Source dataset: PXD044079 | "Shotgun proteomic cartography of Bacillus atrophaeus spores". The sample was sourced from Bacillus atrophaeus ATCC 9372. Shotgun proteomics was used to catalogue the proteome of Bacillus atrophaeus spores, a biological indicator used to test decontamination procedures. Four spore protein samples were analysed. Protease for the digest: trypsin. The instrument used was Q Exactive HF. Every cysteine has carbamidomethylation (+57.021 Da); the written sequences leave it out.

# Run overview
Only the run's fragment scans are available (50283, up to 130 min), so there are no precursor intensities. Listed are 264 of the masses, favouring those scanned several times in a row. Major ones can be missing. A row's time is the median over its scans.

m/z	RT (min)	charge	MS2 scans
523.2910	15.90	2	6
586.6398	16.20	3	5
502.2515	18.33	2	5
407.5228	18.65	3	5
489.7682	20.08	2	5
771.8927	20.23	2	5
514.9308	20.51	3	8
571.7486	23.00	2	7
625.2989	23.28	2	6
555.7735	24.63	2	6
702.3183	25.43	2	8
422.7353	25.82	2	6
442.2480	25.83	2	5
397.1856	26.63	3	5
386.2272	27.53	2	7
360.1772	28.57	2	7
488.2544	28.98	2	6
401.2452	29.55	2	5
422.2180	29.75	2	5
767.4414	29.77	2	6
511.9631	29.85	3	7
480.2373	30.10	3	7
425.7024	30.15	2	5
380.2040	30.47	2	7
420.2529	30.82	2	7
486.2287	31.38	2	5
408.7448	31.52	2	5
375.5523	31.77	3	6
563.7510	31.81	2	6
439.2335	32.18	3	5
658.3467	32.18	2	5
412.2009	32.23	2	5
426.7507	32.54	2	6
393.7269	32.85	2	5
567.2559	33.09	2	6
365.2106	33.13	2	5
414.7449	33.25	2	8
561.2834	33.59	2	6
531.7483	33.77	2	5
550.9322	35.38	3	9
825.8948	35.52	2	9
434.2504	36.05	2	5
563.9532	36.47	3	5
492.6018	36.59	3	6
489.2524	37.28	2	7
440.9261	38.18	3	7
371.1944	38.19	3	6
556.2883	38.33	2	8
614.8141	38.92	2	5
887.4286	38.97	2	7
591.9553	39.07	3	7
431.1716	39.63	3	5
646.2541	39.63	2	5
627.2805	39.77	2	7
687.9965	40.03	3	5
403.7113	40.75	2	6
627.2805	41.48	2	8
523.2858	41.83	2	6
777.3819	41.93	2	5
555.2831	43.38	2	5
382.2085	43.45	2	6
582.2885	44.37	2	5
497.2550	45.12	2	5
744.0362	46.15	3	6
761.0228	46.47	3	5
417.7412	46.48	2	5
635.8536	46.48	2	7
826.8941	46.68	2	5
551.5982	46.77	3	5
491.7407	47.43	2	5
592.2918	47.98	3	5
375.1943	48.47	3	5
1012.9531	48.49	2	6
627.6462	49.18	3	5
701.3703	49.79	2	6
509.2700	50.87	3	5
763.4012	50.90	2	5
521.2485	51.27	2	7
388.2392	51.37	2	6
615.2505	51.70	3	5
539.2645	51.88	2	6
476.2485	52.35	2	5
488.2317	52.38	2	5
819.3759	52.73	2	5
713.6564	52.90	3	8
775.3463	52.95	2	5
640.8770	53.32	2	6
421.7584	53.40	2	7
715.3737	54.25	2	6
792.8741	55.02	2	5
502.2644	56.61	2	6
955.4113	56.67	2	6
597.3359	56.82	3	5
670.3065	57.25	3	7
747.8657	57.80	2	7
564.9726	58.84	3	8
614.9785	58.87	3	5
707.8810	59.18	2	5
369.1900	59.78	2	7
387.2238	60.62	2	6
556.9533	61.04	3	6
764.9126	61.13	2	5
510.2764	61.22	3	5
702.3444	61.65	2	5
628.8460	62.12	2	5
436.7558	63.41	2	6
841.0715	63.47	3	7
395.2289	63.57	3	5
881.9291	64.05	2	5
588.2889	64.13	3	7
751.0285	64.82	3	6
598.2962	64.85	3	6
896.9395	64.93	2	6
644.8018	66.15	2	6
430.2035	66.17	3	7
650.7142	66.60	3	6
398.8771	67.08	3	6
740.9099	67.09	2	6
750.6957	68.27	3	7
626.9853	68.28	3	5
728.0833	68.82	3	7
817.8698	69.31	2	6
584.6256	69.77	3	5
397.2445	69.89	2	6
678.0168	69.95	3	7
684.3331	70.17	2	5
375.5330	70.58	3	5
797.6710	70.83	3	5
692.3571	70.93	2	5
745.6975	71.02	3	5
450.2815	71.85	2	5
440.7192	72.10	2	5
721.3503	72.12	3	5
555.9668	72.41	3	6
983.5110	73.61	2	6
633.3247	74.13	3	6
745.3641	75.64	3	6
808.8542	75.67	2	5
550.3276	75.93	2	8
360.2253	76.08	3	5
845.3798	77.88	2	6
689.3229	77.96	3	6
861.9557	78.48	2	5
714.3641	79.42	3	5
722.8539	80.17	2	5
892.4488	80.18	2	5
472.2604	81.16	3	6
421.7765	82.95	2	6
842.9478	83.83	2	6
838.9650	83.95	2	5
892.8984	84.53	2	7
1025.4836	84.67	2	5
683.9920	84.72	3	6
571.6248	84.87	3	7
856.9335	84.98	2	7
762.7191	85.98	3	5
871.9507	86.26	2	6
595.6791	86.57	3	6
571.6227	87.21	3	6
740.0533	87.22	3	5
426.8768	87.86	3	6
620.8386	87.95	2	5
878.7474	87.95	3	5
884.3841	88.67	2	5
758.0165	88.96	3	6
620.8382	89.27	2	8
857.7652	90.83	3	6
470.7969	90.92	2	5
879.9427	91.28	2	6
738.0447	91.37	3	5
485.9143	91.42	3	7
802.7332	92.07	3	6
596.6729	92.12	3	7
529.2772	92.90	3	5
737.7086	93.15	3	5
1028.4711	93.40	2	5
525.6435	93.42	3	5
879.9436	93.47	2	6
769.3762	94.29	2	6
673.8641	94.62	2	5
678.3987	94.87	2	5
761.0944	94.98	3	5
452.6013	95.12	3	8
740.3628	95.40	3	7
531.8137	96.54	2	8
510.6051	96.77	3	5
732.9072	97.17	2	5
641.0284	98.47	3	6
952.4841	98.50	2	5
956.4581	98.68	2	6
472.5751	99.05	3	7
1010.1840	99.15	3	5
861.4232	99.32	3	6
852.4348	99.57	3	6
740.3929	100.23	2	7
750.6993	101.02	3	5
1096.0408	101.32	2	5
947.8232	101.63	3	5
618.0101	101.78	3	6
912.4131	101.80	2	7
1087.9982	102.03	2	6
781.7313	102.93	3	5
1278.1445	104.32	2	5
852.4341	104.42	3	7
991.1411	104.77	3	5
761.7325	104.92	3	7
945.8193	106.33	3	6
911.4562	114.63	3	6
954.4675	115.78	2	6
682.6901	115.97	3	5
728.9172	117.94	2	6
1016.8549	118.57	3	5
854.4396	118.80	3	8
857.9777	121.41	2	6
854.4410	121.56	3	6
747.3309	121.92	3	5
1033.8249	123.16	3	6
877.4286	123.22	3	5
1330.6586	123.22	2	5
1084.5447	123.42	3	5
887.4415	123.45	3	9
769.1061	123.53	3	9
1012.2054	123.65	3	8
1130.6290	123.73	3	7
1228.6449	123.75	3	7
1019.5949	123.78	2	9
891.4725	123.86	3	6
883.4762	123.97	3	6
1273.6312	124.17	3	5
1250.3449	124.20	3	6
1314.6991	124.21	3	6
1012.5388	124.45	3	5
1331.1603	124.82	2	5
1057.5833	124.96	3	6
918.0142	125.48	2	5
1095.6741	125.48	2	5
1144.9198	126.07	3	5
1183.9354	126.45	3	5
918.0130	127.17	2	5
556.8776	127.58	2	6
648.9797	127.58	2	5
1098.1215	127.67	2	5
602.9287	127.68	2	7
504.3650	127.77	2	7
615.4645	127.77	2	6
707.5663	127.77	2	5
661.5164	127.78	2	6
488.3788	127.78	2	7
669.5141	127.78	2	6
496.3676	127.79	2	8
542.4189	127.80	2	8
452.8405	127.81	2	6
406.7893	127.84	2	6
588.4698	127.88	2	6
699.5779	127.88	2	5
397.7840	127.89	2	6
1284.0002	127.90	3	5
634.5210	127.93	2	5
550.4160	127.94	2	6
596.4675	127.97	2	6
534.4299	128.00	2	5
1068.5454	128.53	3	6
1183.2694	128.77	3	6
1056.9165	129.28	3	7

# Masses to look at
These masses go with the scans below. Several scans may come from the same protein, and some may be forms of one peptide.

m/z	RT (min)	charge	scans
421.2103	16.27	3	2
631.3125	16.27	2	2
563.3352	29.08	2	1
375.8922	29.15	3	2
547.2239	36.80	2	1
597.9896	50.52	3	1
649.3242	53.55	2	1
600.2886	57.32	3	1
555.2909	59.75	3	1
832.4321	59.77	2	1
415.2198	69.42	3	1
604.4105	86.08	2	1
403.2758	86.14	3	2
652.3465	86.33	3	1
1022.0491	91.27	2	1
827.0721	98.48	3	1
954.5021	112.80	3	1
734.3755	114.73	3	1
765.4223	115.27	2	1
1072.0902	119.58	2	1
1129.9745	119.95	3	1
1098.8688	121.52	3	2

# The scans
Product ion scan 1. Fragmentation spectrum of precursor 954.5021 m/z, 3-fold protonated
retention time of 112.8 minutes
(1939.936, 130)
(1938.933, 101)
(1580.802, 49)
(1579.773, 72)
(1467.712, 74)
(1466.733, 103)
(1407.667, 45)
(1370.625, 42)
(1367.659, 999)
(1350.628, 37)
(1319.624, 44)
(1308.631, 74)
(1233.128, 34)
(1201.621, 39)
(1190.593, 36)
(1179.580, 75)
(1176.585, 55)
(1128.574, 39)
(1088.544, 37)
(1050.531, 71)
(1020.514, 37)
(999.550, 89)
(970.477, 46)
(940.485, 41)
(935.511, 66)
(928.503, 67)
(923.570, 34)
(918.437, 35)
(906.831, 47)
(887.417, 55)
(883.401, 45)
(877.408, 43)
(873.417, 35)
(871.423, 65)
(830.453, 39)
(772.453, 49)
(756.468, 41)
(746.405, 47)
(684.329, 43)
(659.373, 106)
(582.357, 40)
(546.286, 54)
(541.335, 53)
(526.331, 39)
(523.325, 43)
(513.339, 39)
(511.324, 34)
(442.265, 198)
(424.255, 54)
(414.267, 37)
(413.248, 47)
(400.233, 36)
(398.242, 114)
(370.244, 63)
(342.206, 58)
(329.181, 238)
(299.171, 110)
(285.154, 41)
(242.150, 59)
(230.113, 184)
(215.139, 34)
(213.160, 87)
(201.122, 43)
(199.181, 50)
Peak assignments: 546.286 [y4]; 659.373 [y5]; 772.453 [y6]; 935.511 [y7]; 1050.531 [y8]; 1179.580 [y9]; 1308.631 [y10]; 1938.933 [y16]; 299.171 [b3]; 398.242 [b4]; 511.324 [b5]; 582.357 [b6]; 923.570 [b10]; 370.244 [a4]; 1939.936 [y16 iso1]
Candidate: LANVIAGGKVPFGTEVEEDYLLEIER (0.90)
Protein: Enoyl-CoA hydratase/3-hydroxyacyl-CoA dehydrogenase (BATR1942_14340, A0ABM5M0Z0)

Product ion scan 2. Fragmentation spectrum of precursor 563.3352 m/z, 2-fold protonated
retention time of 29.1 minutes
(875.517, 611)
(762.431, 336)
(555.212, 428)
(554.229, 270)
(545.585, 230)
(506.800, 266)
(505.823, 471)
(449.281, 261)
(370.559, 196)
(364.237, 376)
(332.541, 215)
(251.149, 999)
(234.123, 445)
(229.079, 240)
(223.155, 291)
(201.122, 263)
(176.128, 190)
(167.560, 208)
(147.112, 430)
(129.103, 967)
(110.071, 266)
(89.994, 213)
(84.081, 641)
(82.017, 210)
Peak assignments: 147.112 [y1]; 762.431 [y7]; 875.517 [y8]; 506.800 [y9²⁺]; 251.149 [b2]; 364.237 [b3]; 129.103 [y1-H2O]; 223.155 [a2]; 84.081 [imm(K-NH3)]; 110.071 [imm(H)]
Candidate: LHLASLKESK (0.90)
Protein: Enoyl-CoA hydratase/3-hydroxyacyl-CoA dehydrogenase (BATR1942_14340, A0ABM5M0Z0)

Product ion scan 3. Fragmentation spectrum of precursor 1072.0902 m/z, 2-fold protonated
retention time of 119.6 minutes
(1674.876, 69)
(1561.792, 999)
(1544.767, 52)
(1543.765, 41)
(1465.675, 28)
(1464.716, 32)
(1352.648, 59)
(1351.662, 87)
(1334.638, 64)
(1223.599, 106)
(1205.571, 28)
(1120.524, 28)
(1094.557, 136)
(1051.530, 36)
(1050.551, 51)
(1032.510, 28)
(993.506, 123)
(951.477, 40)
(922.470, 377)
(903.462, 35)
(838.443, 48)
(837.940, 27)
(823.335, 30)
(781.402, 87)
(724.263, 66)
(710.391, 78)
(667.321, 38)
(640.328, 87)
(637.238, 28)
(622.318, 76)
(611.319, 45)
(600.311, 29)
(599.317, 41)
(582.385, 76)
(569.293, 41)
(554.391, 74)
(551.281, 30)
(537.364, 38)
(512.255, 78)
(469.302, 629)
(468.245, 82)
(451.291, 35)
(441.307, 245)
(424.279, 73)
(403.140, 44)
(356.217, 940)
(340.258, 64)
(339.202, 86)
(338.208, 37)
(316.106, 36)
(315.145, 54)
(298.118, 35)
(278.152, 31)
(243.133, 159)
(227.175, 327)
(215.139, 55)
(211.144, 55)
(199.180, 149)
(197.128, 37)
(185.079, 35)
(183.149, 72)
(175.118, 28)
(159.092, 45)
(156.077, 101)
Peak assignments: 278.152 [y2]; 512.255 [y4]; 611.319 [y5]; 710.391 [y6]; 922.470 [y8]; 993.506 [y9]; 1094.557 [y10]; 1223.599 [y11]; 1351.662 [y12]; 1561.792 [y14]; 781.402 [y14²⁺]; 1674.876 [y15]; 837.940 [y15²⁺]; 227.175 [b2]; 356.217 [b3]; 469.302 [b4]; 582.385 [b5]; 1334.638 [y12-NH3]; 667.321 [y12-H2O²⁺]; 1544.767 [y14-NH3]; 338.208 [b3-H2O]; 451.291 [b4-H2O]; 199.180 [a2]; 441.307 [a4]; 554.391 [a5]; 183.149 [IP-CO internal]; 211.144 [IP internal]; 215.139 [LE-CO internal]; 243.133 [LE internal]; 339.202 [PIQ internal]; 468.245 [PIQE internal]; 569.293 [PIQET internal]; 640.328 [PIQETA internal]; 838.443 [y15²⁺ iso1]
Candidate: LLEIIPIQETAPDVVSFMK (0.99)
Protein: Enoyl-CoA hydratase/3-hydroxyacyl-CoA dehydrogenase (BATR1942_14340, A0ABM5M0Z0)

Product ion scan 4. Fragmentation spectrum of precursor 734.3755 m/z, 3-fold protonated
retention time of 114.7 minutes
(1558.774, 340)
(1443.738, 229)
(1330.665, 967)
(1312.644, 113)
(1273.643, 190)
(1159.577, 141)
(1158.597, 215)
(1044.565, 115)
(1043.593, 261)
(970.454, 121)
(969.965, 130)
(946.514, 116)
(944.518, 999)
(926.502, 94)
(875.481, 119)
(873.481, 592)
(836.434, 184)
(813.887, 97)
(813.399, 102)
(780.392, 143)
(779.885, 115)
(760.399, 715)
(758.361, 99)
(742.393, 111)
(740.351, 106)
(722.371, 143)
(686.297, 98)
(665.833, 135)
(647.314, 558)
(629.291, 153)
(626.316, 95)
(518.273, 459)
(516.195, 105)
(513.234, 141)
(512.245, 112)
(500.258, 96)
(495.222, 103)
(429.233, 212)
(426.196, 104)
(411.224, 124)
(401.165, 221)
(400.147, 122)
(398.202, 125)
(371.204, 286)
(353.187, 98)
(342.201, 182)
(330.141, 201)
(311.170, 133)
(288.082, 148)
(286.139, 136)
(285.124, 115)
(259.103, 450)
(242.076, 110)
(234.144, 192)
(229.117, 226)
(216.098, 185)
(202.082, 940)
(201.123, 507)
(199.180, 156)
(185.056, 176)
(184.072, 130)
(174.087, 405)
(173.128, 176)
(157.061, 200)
Peak assignments: 234.144 [y2]; 371.204 [y3]; 518.273 [y4]; 647.314 [y5]; 760.399 [y6]; 873.481 [y7]; 944.518 [y8]; 1043.593 [y9]; 1158.597 [y10]; 1273.643 [y11]; 1330.665 [y12]; 665.833 [y12²⁺]; 1443.738 [y13]; 722.371 [y13²⁺]; 1558.774 [y14]; 779.885 [y14²⁺]; 836.434 [y15²⁺]; 202.082 [b2]; 259.103 [b3]; 330.141 [b4]; 758.361 [b8]; 353.187 [y3-H2O]; 500.258 [y4-H2O]; 742.393 [y6-H2O]; 926.502 [y8-H2O]; 1312.644 [y12-H2O]; 184.072 [b2-H2O]; 185.056 [b2-NH3]; 242.076 [b3-NH3]; 400.147 [b5-NH3]; 512.245 [b6-H2O]; 513.234 [b6-NH3]; 626.316 [b7-NH3]; 740.351 [b8-H2O]; 174.087 [a2]; 173.128 [SL-CO internal]; 201.123 [SL internal]; 216.098 [SGA internal]; 229.117 [ID internal]; 286.139 [DIG internal]; 288.082 [GDD internal]; 342.201 [LID internal]; 401.165 [DIGD internal]; 429.233 [SLID internal]; 780.392 [y14²⁺ iso1]
Candidate: NSGASLIDIGDDVALLEFHSK (0.99)
Protein: Enoyl-CoA hydratase/3-hydroxyacyl-CoA dehydrogenase (BATR1942_14340, A0ABM5M0Z0)

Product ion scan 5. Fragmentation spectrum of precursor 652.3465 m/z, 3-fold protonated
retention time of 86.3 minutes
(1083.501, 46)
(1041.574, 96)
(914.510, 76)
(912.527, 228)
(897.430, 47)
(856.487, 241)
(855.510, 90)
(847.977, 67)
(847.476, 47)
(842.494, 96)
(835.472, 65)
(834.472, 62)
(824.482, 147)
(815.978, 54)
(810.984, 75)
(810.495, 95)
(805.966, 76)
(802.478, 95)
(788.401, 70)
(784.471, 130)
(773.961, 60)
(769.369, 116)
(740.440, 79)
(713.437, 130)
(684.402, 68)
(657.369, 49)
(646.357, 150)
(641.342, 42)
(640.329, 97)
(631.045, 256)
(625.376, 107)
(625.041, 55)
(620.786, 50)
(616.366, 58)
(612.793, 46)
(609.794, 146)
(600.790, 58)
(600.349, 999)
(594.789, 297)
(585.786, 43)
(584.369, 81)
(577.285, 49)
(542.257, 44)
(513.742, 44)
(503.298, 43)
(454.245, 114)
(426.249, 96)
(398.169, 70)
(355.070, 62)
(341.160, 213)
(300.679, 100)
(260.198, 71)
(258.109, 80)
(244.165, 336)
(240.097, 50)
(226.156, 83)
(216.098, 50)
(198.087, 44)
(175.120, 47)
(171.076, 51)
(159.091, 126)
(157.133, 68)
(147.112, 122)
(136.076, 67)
Peak assignments: 147.112 [y1]; 260.198 [y2]; 503.298 [y4]; 600.349 [y5]; 300.679 [y5²⁺]; 713.437 [y6]; 784.471 [y7]; 855.510 [y8]; 912.527 [y9]; 1041.574 [y10]; 216.098 [b2]; 198.087 [b2-H2O]; 398.169 [b4-H2O]; 640.329 [b6-NH3]; 769.369 [b7-NH3]; 897.430 [b8-NH3]; 513.742 [b9-NH3²⁺]; 1083.501 [b10-NH3]; 542.257 [b10-NH3²⁺]; 577.285 [b11-H2O²⁺]; 612.793 [b12-H2O²⁺]; 240.097 [EQ-H2O internal]; 258.109 [EQ internal]; 341.160 [PGW internal]; 454.245 [IPGW internal]; 159.091 [imm(W)]
Candidate: QSAEKLEQEGAAIPGWIK (0.99)
Protein: Enoyl-CoA hydratase/3-hydroxyacyl-CoA dehydrogenase (BATR1942_14340, A0ABM5M0Z0)

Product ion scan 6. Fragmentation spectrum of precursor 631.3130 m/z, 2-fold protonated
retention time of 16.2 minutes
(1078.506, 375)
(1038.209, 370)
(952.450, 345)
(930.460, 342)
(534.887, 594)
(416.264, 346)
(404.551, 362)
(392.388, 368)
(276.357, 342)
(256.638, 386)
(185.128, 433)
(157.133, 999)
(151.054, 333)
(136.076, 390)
Peak assignments: 185.128 [b2]; 952.450 [b8]; 930.460 [y7-H2O]; 157.133 [a2]; 136.076 [imm(Y)]
Candidate: ALEETDRHYK (0.60)
Protein: Enoyl-CoA hydratase/3-hydroxyacyl-CoA dehydrogenase (BATR1942_14340, A0ABM5M0Z0), if the peptide is right

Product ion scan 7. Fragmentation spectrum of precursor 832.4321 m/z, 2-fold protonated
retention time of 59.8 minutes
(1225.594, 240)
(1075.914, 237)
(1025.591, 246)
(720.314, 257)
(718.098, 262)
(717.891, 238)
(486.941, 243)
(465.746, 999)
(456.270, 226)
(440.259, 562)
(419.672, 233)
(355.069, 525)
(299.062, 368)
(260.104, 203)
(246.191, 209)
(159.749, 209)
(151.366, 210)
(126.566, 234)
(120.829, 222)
Peak assignments: 440.259 [y4]; 465.746 [y8²⁺]
Candidate: LAASLYDNGYRPPAR (0.60)
Protein: Enoyl-CoA hydratase/3-hydroxyacyl-CoA dehydrogenase (BATR1942_14340, A0ABM5M0Z0), if the peptide is right

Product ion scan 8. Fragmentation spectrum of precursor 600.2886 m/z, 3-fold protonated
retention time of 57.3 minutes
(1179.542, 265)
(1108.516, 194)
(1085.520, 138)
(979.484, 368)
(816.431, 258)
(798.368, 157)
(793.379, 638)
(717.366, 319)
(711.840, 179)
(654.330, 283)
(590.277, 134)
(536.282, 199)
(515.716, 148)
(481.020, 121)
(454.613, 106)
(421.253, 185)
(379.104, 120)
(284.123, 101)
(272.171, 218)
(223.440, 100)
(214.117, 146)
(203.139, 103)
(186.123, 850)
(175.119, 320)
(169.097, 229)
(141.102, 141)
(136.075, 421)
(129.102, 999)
Peak assignments: 175.119 [y1]; 421.253 [y3]; 536.282 [y4]; 979.484 [y8]; 1108.516 [y9]; 1179.542 [y10]; 590.277 [y10²⁺]; 654.330 [y11²⁺]; 711.840 [y12²⁺]; 793.379 [y13²⁺]; 214.117 [b2]; 186.123 [a2]; 136.075 [imm(Y)]
Candidate: NVYDKAEGEEKDVFR (0.90)
Protein: Enoyl-CoA hydratase/3-hydroxyacyl-CoA dehydrogenase (BATR1942_14340, A0ABM5M0Z0)

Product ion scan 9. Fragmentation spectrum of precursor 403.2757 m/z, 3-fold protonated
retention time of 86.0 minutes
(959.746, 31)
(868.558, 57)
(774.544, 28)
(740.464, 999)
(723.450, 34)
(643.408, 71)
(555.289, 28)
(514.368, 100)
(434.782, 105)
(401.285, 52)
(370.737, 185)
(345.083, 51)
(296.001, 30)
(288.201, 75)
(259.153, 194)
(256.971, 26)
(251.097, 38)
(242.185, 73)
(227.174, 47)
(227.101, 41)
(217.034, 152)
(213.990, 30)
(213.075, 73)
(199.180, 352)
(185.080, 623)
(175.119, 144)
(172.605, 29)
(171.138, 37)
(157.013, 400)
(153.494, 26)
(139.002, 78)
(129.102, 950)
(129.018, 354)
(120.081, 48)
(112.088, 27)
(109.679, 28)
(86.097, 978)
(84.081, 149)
Peak assignments: 175.119 [y1]; 288.201 [y2]; 401.285 [y3]; 514.368 [y4]; 643.408 [y5]; 740.464 [y6]; 370.737 [y6²⁺]; 868.558 [y7]; 434.782 [y7²⁺]; 227.174 [b2]; 199.180 [a2]; 227.101 [PE internal]; 242.185 [LK internal]; 84.081 [imm(K-NH3)]; 86.097 [imm(L/I)]; 112.088 [imm(R-NH3)]
Candidate: IILKPELIIR (0.99)
Protein: Transcriptional regulator (BATR1942_01505, A0ABM5LTS6)

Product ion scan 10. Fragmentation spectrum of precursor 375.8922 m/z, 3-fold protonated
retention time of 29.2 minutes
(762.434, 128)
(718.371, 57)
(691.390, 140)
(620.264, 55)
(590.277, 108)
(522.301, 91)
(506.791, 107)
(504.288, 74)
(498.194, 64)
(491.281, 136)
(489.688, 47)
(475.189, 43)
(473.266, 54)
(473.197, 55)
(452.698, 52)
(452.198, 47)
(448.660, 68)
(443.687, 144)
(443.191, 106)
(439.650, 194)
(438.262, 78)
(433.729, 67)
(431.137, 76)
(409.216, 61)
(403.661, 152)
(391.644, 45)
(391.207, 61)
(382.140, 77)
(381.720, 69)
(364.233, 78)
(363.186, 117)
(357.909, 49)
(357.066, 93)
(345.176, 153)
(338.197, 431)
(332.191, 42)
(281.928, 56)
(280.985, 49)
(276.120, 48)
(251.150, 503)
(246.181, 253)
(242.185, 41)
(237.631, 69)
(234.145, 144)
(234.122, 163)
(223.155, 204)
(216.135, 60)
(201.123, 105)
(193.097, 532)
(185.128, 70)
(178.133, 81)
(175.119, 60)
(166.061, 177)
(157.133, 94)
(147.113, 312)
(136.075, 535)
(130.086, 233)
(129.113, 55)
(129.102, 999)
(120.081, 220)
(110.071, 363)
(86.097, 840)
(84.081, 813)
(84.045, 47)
The same neutral mass as scan 2, in a different charge state and at about the same time. The peaks in common include that scan's b2, b3, y1, y7 and y9²⁺.
Peak assignments: 147.113 [y1]; 234.145 [y2]; 363.186 [y3]; 491.281 [y4]; 691.390 [y6]; 762.434 [y7]; 381.720 [y7²⁺]; 438.262 [y8²⁺]; 506.791 [y9²⁺]; 338.197 [y9³⁺]; 251.150 [b2]; 364.233 [b3]; 522.301 [b5]; 129.102 [y1-H2O]; 130.086 [y1-NH3]; 216.135 [y2-H2O]; 345.176 [y3-H2O]; 473.266 [y4-H2O]; 237.631 [y4-NH3²⁺]; 504.288 [b5-H2O]; 223.155 [a2]; 409.216 [HLAS internal]; 84.045 [imm(E-H2O)]; 84.081 [imm(K-NH3)]; 86.097 [imm(L/I)]; 110.071 [imm(H)]
Candidate: LHLASLKESK (0.99)
Protein: Enoyl-CoA hydratase/3-hydroxyacyl-CoA dehydrogenase (BATR1942_14340, A0ABM5M0Z0)

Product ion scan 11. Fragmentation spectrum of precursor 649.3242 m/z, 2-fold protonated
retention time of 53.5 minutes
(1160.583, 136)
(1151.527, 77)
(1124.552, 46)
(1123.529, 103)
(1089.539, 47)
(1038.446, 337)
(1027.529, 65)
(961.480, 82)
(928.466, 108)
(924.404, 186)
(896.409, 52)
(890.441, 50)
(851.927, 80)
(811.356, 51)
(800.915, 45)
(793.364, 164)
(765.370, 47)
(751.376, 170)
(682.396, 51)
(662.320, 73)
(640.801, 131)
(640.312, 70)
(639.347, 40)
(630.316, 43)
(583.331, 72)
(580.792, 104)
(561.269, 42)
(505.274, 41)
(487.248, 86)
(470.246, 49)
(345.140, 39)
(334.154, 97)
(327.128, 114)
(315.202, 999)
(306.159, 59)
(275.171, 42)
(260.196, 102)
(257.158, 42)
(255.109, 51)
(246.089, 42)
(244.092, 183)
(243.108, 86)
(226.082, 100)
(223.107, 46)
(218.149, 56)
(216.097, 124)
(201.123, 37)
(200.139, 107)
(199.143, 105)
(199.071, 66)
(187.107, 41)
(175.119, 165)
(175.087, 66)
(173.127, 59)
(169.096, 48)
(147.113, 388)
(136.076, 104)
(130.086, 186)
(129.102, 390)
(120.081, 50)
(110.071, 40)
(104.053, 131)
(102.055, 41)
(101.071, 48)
Peak assignments: 147.113 [y1]; 260.196 [y2]; 505.274 [y4]; 561.269 [b4]; 662.320 [b5]; 793.364 [b6]; 924.404 [b7]; 1038.446 [b8]; 1151.527 [b9]; 129.102 [y1-H2O]; 130.086 [y1-NH3]; 1123.529 [y9-H2O]; 765.370 [a6]; 896.409 [a7]; 640.312 [p-H2O²⁺]; 640.801 [p-NH3²⁺]; 101.071 [imm(Q)]; 102.055 [imm(E)]; 104.053 [imm(M)]; 120.081 [imm(F)]
Candidate: RFQETMMNIK (0.99)
Protein: Enoyl-CoA hydratase/3-hydroxyacyl-CoA dehydrogenase (BATR1942_14340, A0ABM5M0Z0)
Probably co-isolated: NETVGNAVAQANKPNFDR [z=3] - 175.119 [y1]; 244.092 [b2]; 345.140 [b3]; 890.441 [y7]; 961.480 [y8]; 1089.539 [y9]; 1160.583 [y10]

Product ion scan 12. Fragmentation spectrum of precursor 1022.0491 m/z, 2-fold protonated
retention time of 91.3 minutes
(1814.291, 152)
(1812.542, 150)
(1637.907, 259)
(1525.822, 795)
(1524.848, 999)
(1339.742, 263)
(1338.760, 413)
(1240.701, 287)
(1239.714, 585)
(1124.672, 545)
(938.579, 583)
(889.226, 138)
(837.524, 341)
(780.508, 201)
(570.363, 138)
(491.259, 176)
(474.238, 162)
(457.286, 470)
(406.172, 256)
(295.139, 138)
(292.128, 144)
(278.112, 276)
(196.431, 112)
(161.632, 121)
Peak assignments: 457.286 [y4]; 570.363 [y5]; 780.508 [y7]; 837.524 [y8]; 938.579 [y9]; 1124.672 [y11]; 1239.714 [y12]; 1338.760 [y13]; 1524.848 [y15]; 1637.907 [y16]; 278.112 [b3]; 406.172 [b4]; 292.128 [YQ internal]
Candidate: GGYQIGEVDSVTGPLIGRPK (0.99)
Protein: Enoyl-CoA hydratase/3-hydroxyacyl-CoA dehydrogenase (BATR1942_14340, A0ABM5M0Z0)

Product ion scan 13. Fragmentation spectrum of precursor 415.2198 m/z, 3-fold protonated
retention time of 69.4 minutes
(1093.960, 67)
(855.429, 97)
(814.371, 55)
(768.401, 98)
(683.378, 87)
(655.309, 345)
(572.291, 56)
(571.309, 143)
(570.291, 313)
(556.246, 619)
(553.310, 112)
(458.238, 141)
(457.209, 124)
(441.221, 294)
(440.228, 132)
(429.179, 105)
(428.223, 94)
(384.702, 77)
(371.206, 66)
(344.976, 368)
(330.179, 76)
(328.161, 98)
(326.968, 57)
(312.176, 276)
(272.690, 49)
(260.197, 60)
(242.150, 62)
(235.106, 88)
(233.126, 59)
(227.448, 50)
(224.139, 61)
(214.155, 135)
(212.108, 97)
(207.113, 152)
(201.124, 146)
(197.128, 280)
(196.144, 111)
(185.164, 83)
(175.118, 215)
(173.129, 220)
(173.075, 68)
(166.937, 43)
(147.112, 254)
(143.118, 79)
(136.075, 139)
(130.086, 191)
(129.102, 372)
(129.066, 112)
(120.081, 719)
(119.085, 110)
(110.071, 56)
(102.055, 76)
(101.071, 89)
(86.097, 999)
Peak assignments: 175.118 [y1]; 312.176 [y2]; 441.221 [y3]; 556.246 [y4]; 655.309 [y5]; 328.161 [y5²⁺]; 768.401 [y6]; 384.702 [y6²⁺]; 855.429 [y7]; 428.223 [y7²⁺]; 242.150 [b2]; 212.108 [y3-H2O²⁺]; 224.139 [b2-H2O]; 371.206 [b3-H2O]; 458.238 [b4-H2O]; 101.071 [a1]; 214.155 [a2]; 173.129 [SL-CO internal]; 201.124 [SL internal]; 207.113 [FS-CO internal]; 235.106 [FS internal]; 86.097 [imm(L/I)]; 102.055 [imm(E)]; 110.071 [imm(H)]; 120.081 [imm(F)]
Candidate: QIFSLVDEHR (0.99)
Protein: Enoyl-CoA hydratase/3-hydroxyacyl-CoA dehydrogenase (BATR1942_14340, A0ABM5M0Z0)

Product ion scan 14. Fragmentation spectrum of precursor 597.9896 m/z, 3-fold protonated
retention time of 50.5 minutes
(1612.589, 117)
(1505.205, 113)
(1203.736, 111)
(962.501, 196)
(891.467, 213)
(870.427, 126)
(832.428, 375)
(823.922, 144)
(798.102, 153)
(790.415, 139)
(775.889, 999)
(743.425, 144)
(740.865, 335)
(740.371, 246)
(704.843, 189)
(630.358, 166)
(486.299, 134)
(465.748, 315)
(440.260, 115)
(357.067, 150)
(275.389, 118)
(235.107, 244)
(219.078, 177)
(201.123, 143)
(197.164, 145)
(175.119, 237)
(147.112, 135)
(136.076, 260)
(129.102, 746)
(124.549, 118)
Peak assignments: 175.119 [y1]; 440.260 [y4]; 465.748 [y8²⁺]; 704.843 [y12²⁺]; 740.371 [y13²⁺]; 775.889 [y14²⁺]; 832.428 [y15²⁺]; 823.922 [y15-NH3²⁺]; 201.123 [SL internal]; 136.076 [imm(Y)]
Candidate: KLAASLYDNGYRPPAR (0.90)
Protein: Enoyl-CoA hydratase/3-hydroxyacyl-CoA dehydrogenase (BATR1942_14340, A0ABM5M0Z0)

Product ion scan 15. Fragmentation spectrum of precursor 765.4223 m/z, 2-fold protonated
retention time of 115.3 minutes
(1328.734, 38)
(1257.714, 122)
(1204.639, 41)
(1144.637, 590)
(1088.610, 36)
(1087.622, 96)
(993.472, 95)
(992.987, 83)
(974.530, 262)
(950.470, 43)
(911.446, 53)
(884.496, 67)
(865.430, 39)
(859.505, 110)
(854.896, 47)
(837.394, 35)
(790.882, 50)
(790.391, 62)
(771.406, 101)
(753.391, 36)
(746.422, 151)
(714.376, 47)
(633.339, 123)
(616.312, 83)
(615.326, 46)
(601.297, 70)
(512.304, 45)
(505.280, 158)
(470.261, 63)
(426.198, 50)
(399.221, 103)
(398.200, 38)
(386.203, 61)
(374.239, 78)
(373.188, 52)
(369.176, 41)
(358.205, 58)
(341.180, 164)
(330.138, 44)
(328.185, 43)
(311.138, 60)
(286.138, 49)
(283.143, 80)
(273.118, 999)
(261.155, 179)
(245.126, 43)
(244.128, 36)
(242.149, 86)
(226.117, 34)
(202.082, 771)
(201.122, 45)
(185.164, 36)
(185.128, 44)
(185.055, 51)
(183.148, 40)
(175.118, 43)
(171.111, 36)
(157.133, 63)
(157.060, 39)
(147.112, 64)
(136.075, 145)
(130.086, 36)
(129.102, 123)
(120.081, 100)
Peak assignments: 147.112 [y1]; 261.155 [y2]; 374.239 [y3]; 505.280 [y4]; 633.339 [y5]; 746.422 [y6]; 859.505 [y7]; 974.530 [y8]; 1087.622 [y9]; 1144.637 [y10]; 1257.714 [y11]; 202.082 [b2]; 273.118 [b3]; 386.203 [b4]; 129.102 [y1-H2O]; 130.086 [y1-NH3]; 244.128 [y2-NH3]; 616.312 [y5-NH3]; 185.055 [b2-NH3]; 369.176 [b4-NH3]; 426.198 [b5-NH3]; 245.126 [a3]; 358.205 [a4]; 157.133 [AI-CO internal]; 171.111 [IG internal]; 185.128 [AI internal]; 242.149 [IQ internal]; 286.138 [GLD internal]; 373.188 [IQM internal]; 399.221 [IGLD internal]; 470.261 [DIIQ internal]
Candidate: SNAIGLDIIQMINK (0.99)
Protein: Enoyl-CoA hydratase/3-hydroxyacyl-CoA dehydrogenase (BATR1942_14340, A0ABM5M0Z0)

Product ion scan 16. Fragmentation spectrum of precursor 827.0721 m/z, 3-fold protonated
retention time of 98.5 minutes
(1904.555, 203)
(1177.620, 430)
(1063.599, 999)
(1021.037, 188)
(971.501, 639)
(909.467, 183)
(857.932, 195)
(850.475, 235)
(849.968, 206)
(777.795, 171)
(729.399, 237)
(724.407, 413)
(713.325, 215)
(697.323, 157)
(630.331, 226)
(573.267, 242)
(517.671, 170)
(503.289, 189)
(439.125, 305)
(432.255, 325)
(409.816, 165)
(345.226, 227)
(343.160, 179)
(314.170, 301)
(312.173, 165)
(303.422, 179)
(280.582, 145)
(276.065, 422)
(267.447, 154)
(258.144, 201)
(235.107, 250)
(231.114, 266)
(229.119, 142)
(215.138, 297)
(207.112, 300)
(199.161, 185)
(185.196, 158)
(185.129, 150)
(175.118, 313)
Peak assignments: 849.968 [y15²⁺]; 971.501 [y18²⁺]; 1021.037 [y19²⁺]; 276.065 [b2]; 439.125 [b3]; 258.144 [y2-NH3]; 850.475 [y15²⁺ iso1]
Candidate: CDYVGADYREGALSAVNHLIQK (0.60)
Protein: Transcriptional regulator (BATR1942_01505, A0ABM5LTS6), if the peptide is right

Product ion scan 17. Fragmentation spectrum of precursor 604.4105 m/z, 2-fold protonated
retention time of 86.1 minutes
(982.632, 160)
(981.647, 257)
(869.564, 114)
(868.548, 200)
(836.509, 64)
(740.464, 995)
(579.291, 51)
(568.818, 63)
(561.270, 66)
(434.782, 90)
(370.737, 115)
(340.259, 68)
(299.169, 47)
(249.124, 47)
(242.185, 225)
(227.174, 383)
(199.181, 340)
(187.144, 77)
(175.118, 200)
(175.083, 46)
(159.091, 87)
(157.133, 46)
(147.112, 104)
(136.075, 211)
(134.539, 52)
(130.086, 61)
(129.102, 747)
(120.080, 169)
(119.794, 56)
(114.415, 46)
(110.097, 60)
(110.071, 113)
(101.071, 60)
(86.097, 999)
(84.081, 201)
Same neutral mass as scan 9, in a different charge state and at about the same time. Recurring here: scan 9's b2, y1, y6, y6²⁺, y7 and y7²⁺.
Peak assignments: 175.118 [y1]; 740.464 [y6]; 370.737 [y6²⁺]; 868.548 [y7]; 434.782 [y7²⁺]; 981.647 [y8]; 227.174 [b2]; 340.259 [b3]; 199.181 [a2]; 242.185 [LK internal]; 84.081 [imm(K-NH3)]; 86.097 [imm(L/I)]
Candidate: IILKPELIIR (0.90)
Protein: Transcriptional regulator (BATR1942_01505, A0ABM5LTS6)

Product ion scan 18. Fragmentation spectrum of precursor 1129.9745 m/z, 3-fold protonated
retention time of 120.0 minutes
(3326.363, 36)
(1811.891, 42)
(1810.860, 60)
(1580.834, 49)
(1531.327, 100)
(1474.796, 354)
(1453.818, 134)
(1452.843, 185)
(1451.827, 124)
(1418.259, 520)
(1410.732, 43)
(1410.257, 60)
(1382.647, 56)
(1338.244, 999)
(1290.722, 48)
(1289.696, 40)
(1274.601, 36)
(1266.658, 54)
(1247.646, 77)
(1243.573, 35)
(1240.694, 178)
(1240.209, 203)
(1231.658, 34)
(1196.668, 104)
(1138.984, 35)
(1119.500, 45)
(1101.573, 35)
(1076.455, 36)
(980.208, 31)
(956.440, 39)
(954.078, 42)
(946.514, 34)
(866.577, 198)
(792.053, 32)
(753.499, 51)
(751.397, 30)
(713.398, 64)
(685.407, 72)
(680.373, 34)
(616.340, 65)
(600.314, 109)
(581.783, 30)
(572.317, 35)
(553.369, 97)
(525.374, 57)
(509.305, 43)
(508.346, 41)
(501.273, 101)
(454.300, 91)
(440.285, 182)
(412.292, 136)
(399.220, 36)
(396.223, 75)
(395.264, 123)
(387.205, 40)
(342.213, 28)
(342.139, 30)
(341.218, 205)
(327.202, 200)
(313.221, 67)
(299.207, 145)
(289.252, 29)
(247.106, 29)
Peak assignments: 753.499 [y7]; 866.577 [y8]; 1196.668 [y22²⁺]; 1240.209 [y23²⁺]; 1338.244 [y25²⁺]; 1418.259 [y26²⁺]; 1474.796 [y27²⁺]; 1531.327 [y28²⁺]; 327.202 [b4]; 440.285 [b5]; 553.369 [b6]; 713.398 [b7]; 1231.658 [y23-NH3²⁺]; 299.207 [a4]; 412.292 [a5]; 525.374 [a6]; 685.407 [a7]; 341.218 [GGLI internal]; 387.205 [ILC internal]
Candidate: VGGLILCPVSGTAQETALRLEQLDIPVVLAVR (0.90)
Protein: Transcriptional regulator (BATR1942_01505, A0ABM5LTS6)

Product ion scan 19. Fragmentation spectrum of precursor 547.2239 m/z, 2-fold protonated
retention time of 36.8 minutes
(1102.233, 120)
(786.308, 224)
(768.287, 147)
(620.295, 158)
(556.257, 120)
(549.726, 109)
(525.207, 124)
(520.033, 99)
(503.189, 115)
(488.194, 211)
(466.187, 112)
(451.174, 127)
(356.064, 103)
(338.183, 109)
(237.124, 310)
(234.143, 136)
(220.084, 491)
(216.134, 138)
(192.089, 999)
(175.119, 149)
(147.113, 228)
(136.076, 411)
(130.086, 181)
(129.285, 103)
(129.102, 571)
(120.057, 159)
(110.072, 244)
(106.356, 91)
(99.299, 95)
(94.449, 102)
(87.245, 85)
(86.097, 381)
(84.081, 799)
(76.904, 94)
Peak assignments: none made
Candidate: unassigned

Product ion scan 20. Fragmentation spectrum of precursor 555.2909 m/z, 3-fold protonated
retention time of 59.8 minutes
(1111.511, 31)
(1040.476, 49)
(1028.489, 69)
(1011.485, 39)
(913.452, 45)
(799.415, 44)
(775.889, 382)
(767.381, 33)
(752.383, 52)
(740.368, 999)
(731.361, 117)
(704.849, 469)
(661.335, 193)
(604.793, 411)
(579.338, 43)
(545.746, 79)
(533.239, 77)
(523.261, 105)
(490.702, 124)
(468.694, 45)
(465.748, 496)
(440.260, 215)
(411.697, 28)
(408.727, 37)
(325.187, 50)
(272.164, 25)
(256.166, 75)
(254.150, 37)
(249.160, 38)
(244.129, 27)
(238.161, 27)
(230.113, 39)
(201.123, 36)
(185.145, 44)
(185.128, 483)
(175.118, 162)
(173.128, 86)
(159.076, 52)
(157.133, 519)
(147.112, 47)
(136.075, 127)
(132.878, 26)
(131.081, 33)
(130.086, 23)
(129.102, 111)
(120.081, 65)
Compared with scan 14, the neutral mass is about 128.10 Da lighter. Shared peaks include scan 14's y1, y4, y8²⁺, y12²⁺, y13²⁺ and y14²⁺.
Peak assignments: 175.118 [y1]; 440.260 [y4]; 408.727 [y7²⁺]; 465.748 [y8²⁺]; 523.261 [y9²⁺]; 604.793 [y10²⁺]; 704.849 [y12²⁺]; 740.368 [y13²⁺]; 775.889 [y14²⁺]; 185.128 [b2]; 256.166 [b3]; 661.335 [b12²⁺]; 579.338 [y5-NH3]; 799.415 [y7-NH3]; 1028.489 [y9-NH3]; 731.361 [y13-H2O²⁺]; 767.381 [y14-NH3²⁺]; 325.187 [b4-H2O]; 157.133 [a2]; 131.081 [AS-CO internal]; 159.076 [AS internal]; 173.128 [SL-CO internal]; 201.123 [SL internal]; 230.113 [AAS internal]; 136.075 [imm(Y)]
Candidate: LAASLYDNGYRPPAR (0.99)
Protein: Enoyl-CoA hydratase/3-hydroxyacyl-CoA dehydrogenase (BATR1942_14340, A0ABM5M0Z0)

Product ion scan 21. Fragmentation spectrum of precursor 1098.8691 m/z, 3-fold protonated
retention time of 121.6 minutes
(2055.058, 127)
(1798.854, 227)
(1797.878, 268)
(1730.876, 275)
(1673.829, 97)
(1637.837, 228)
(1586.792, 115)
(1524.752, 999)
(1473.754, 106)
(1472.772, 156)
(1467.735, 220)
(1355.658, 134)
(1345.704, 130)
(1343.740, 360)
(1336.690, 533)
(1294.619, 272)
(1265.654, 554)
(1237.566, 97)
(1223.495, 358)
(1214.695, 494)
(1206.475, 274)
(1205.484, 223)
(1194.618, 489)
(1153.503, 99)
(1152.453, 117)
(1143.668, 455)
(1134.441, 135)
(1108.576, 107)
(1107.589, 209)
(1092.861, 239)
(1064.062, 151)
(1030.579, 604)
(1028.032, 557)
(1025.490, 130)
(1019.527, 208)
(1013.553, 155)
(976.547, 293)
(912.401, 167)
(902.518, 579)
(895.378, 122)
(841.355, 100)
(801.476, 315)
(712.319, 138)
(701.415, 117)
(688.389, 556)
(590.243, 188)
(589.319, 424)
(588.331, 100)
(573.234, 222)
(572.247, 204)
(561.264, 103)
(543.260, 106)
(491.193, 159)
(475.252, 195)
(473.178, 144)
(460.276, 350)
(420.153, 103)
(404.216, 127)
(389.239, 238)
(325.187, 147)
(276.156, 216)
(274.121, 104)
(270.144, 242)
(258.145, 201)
Peak assignments: none made
Candidate: no reliable match
Several fragments fit a peptide of similar m/z: VSTICIGMAASMGAFLLAAGEK [z=2] - 276.156 [y2]; 404.216 [y4]; 475.252 [y5]; 588.331 [y6]; 701.415 [y7]; 976.547 [y10]; 1107.589 [y11]; 1194.618 [y12]; 1265.654 [y13]; 1336.690 [y14]; 1467.735 [y15]; 1524.752 [y16]; 1637.837 [y17]; 1797.878 [y18]

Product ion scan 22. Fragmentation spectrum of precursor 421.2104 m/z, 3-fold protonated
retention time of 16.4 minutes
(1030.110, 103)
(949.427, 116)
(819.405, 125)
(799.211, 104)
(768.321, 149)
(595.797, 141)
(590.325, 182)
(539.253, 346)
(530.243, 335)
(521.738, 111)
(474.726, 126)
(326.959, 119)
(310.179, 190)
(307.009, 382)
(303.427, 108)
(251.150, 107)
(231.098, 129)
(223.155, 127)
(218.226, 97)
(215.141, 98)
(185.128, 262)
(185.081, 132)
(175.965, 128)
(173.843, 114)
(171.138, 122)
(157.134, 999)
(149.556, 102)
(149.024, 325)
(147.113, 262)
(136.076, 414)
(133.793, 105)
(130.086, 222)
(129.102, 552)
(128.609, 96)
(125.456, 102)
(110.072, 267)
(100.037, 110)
Peak assignments: 147.113 [y1]; 310.179 [y2]; 819.405 [y6]; 474.726 [y7²⁺]; 539.253 [y8²⁺]; 595.797 [y9²⁺]; 185.128 [b2]; 129.102 [y1-H2O]; 130.086 [y1-NH3]; 530.243 [y8-H2O²⁺]; 157.134 [a2]; 231.098 [ET internal]; 110.072 [imm(H)]; 136.076 [imm(Y)]
Candidate: ALEETDRHYK (0.99)
Protein: Enoyl-CoA hydratase/3-hydroxyacyl-CoA dehydrogenase (BATR1942_14340, A0ABM5M0Z0)

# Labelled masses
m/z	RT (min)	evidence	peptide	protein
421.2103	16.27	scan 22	ALEETDRHYK	Enoyl-CoA hydratase/3-hydroxyacyl-CoA dehydrogenase (A0ABM5M0Z0)
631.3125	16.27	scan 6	ALEETDRHYK (uncertain)	Enoyl-CoA hydratase/3-hydroxyacyl-CoA dehydrogenase (A0ABM5M0Z0), if the peptide is right
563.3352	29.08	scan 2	LHLASLKESK	Enoyl-CoA hydratase/3-hydroxyacyl-CoA dehydrogenase (A0ABM5M0Z0)
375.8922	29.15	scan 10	LHLASLKESK	Enoyl-CoA hydratase/3-hydroxyacyl-CoA dehydrogenase (A0ABM5M0Z0)
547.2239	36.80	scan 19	not assigned	-
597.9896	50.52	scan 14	KLAASLYDNGYRPPAR	Enoyl-CoA hydratase/3-hydroxyacyl-CoA dehydrogenase (A0ABM5M0Z0)
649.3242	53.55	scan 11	RFQETMMNIK	Enoyl-CoA hydratase/3-hydroxyacyl-CoA dehydrogenase (A0ABM5M0Z0)
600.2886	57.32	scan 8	NVYDKAEGEEKDVFR	Enoyl-CoA hydratase/3-hydroxyacyl-CoA dehydrogenase (A0ABM5M0Z0)
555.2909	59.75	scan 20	LAASLYDNGYRPPAR	Enoyl-CoA hydratase/3-hydroxyacyl-CoA dehydrogenase (A0ABM5M0Z0)
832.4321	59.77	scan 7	LAASLYDNGYRPPAR (uncertain)	Enoyl-CoA hydratase/3-hydroxyacyl-CoA dehydrogenase (A0ABM5M0Z0), if the peptide is right
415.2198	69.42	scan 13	QIFSLVDEHR	Enoyl-CoA hydratase/3-hydroxyacyl-CoA dehydrogenase (A0ABM5M0Z0)
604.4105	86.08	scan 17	IILKPELIIR	Transcriptional regulator (A0ABM5LTS6)
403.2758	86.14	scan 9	IILKPELIIR	Transcriptional regulator (A0ABM5LTS6)
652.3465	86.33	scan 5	QSAEKLEQEGAAIPGWIK	Enoyl-CoA hydratase/3-hydroxyacyl-CoA dehydrogenase (A0ABM5M0Z0)
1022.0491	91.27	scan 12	GGYQIGEVDSVTGPLIGRPK	Enoyl-CoA hydratase/3-hydroxyacyl-CoA dehydrogenase (A0ABM5M0Z0)
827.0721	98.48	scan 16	CDYVGADYREGALSAVNHLIQK (uncertain)	Transcriptional regulator (A0ABM5LTS6), if the peptide is right
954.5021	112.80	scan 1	LANVIAGGKVPFGTEVEEDYLLEIER	Enoyl-CoA hydratase/3-hydroxyacyl-CoA dehydrogenase (A0ABM5M0Z0)
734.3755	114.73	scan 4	NSGASLIDIGDDVALLEFHSK	Enoyl-CoA hydratase/3-hydroxyacyl-CoA dehydrogenase (A0ABM5M0Z0)
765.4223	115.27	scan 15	SNAIGLDIIQMINK	Enoyl-CoA hydratase/3-hydroxyacyl-CoA dehydrogenase (A0ABM5M0Z0)
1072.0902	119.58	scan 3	LLEIIPIQETAPDVVSFMK	Enoyl-CoA hydratase/3-hydroxyacyl-CoA dehydrogenase (A0ABM5M0Z0)
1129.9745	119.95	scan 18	VGGLILCPVSGTAQETALRLEQLDIPVVLAVR	Transcriptional regulator (A0ABM5LTS6)
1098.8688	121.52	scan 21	not assigned	-

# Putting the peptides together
- Scans 1, 2, 3, 4, 5, 8, 10, 11, 12, 13, 14, 15, 20 and 22: 13 peptides of Enoyl-CoA hydratase/3-hydroxyacyl-CoA dehydrogenase (BATR1942_14340, A0ABM5M0Z0). These scans cover residues 117-126, 170-188, 228-247, 268-282, 410-427, 463-472, 478-522, 560-569, 686-701 and 739-764 of its 792 residues. Scans 6 and 7 may belong here too.
- Scans 9, 17 and 18: 2 peptides of Transcriptional regulator (BATR1942_01505, A0ABM5LTS6). These scans cover residues 123-154 and 325-334 of its 337 residues. Scan 16 may belong here too.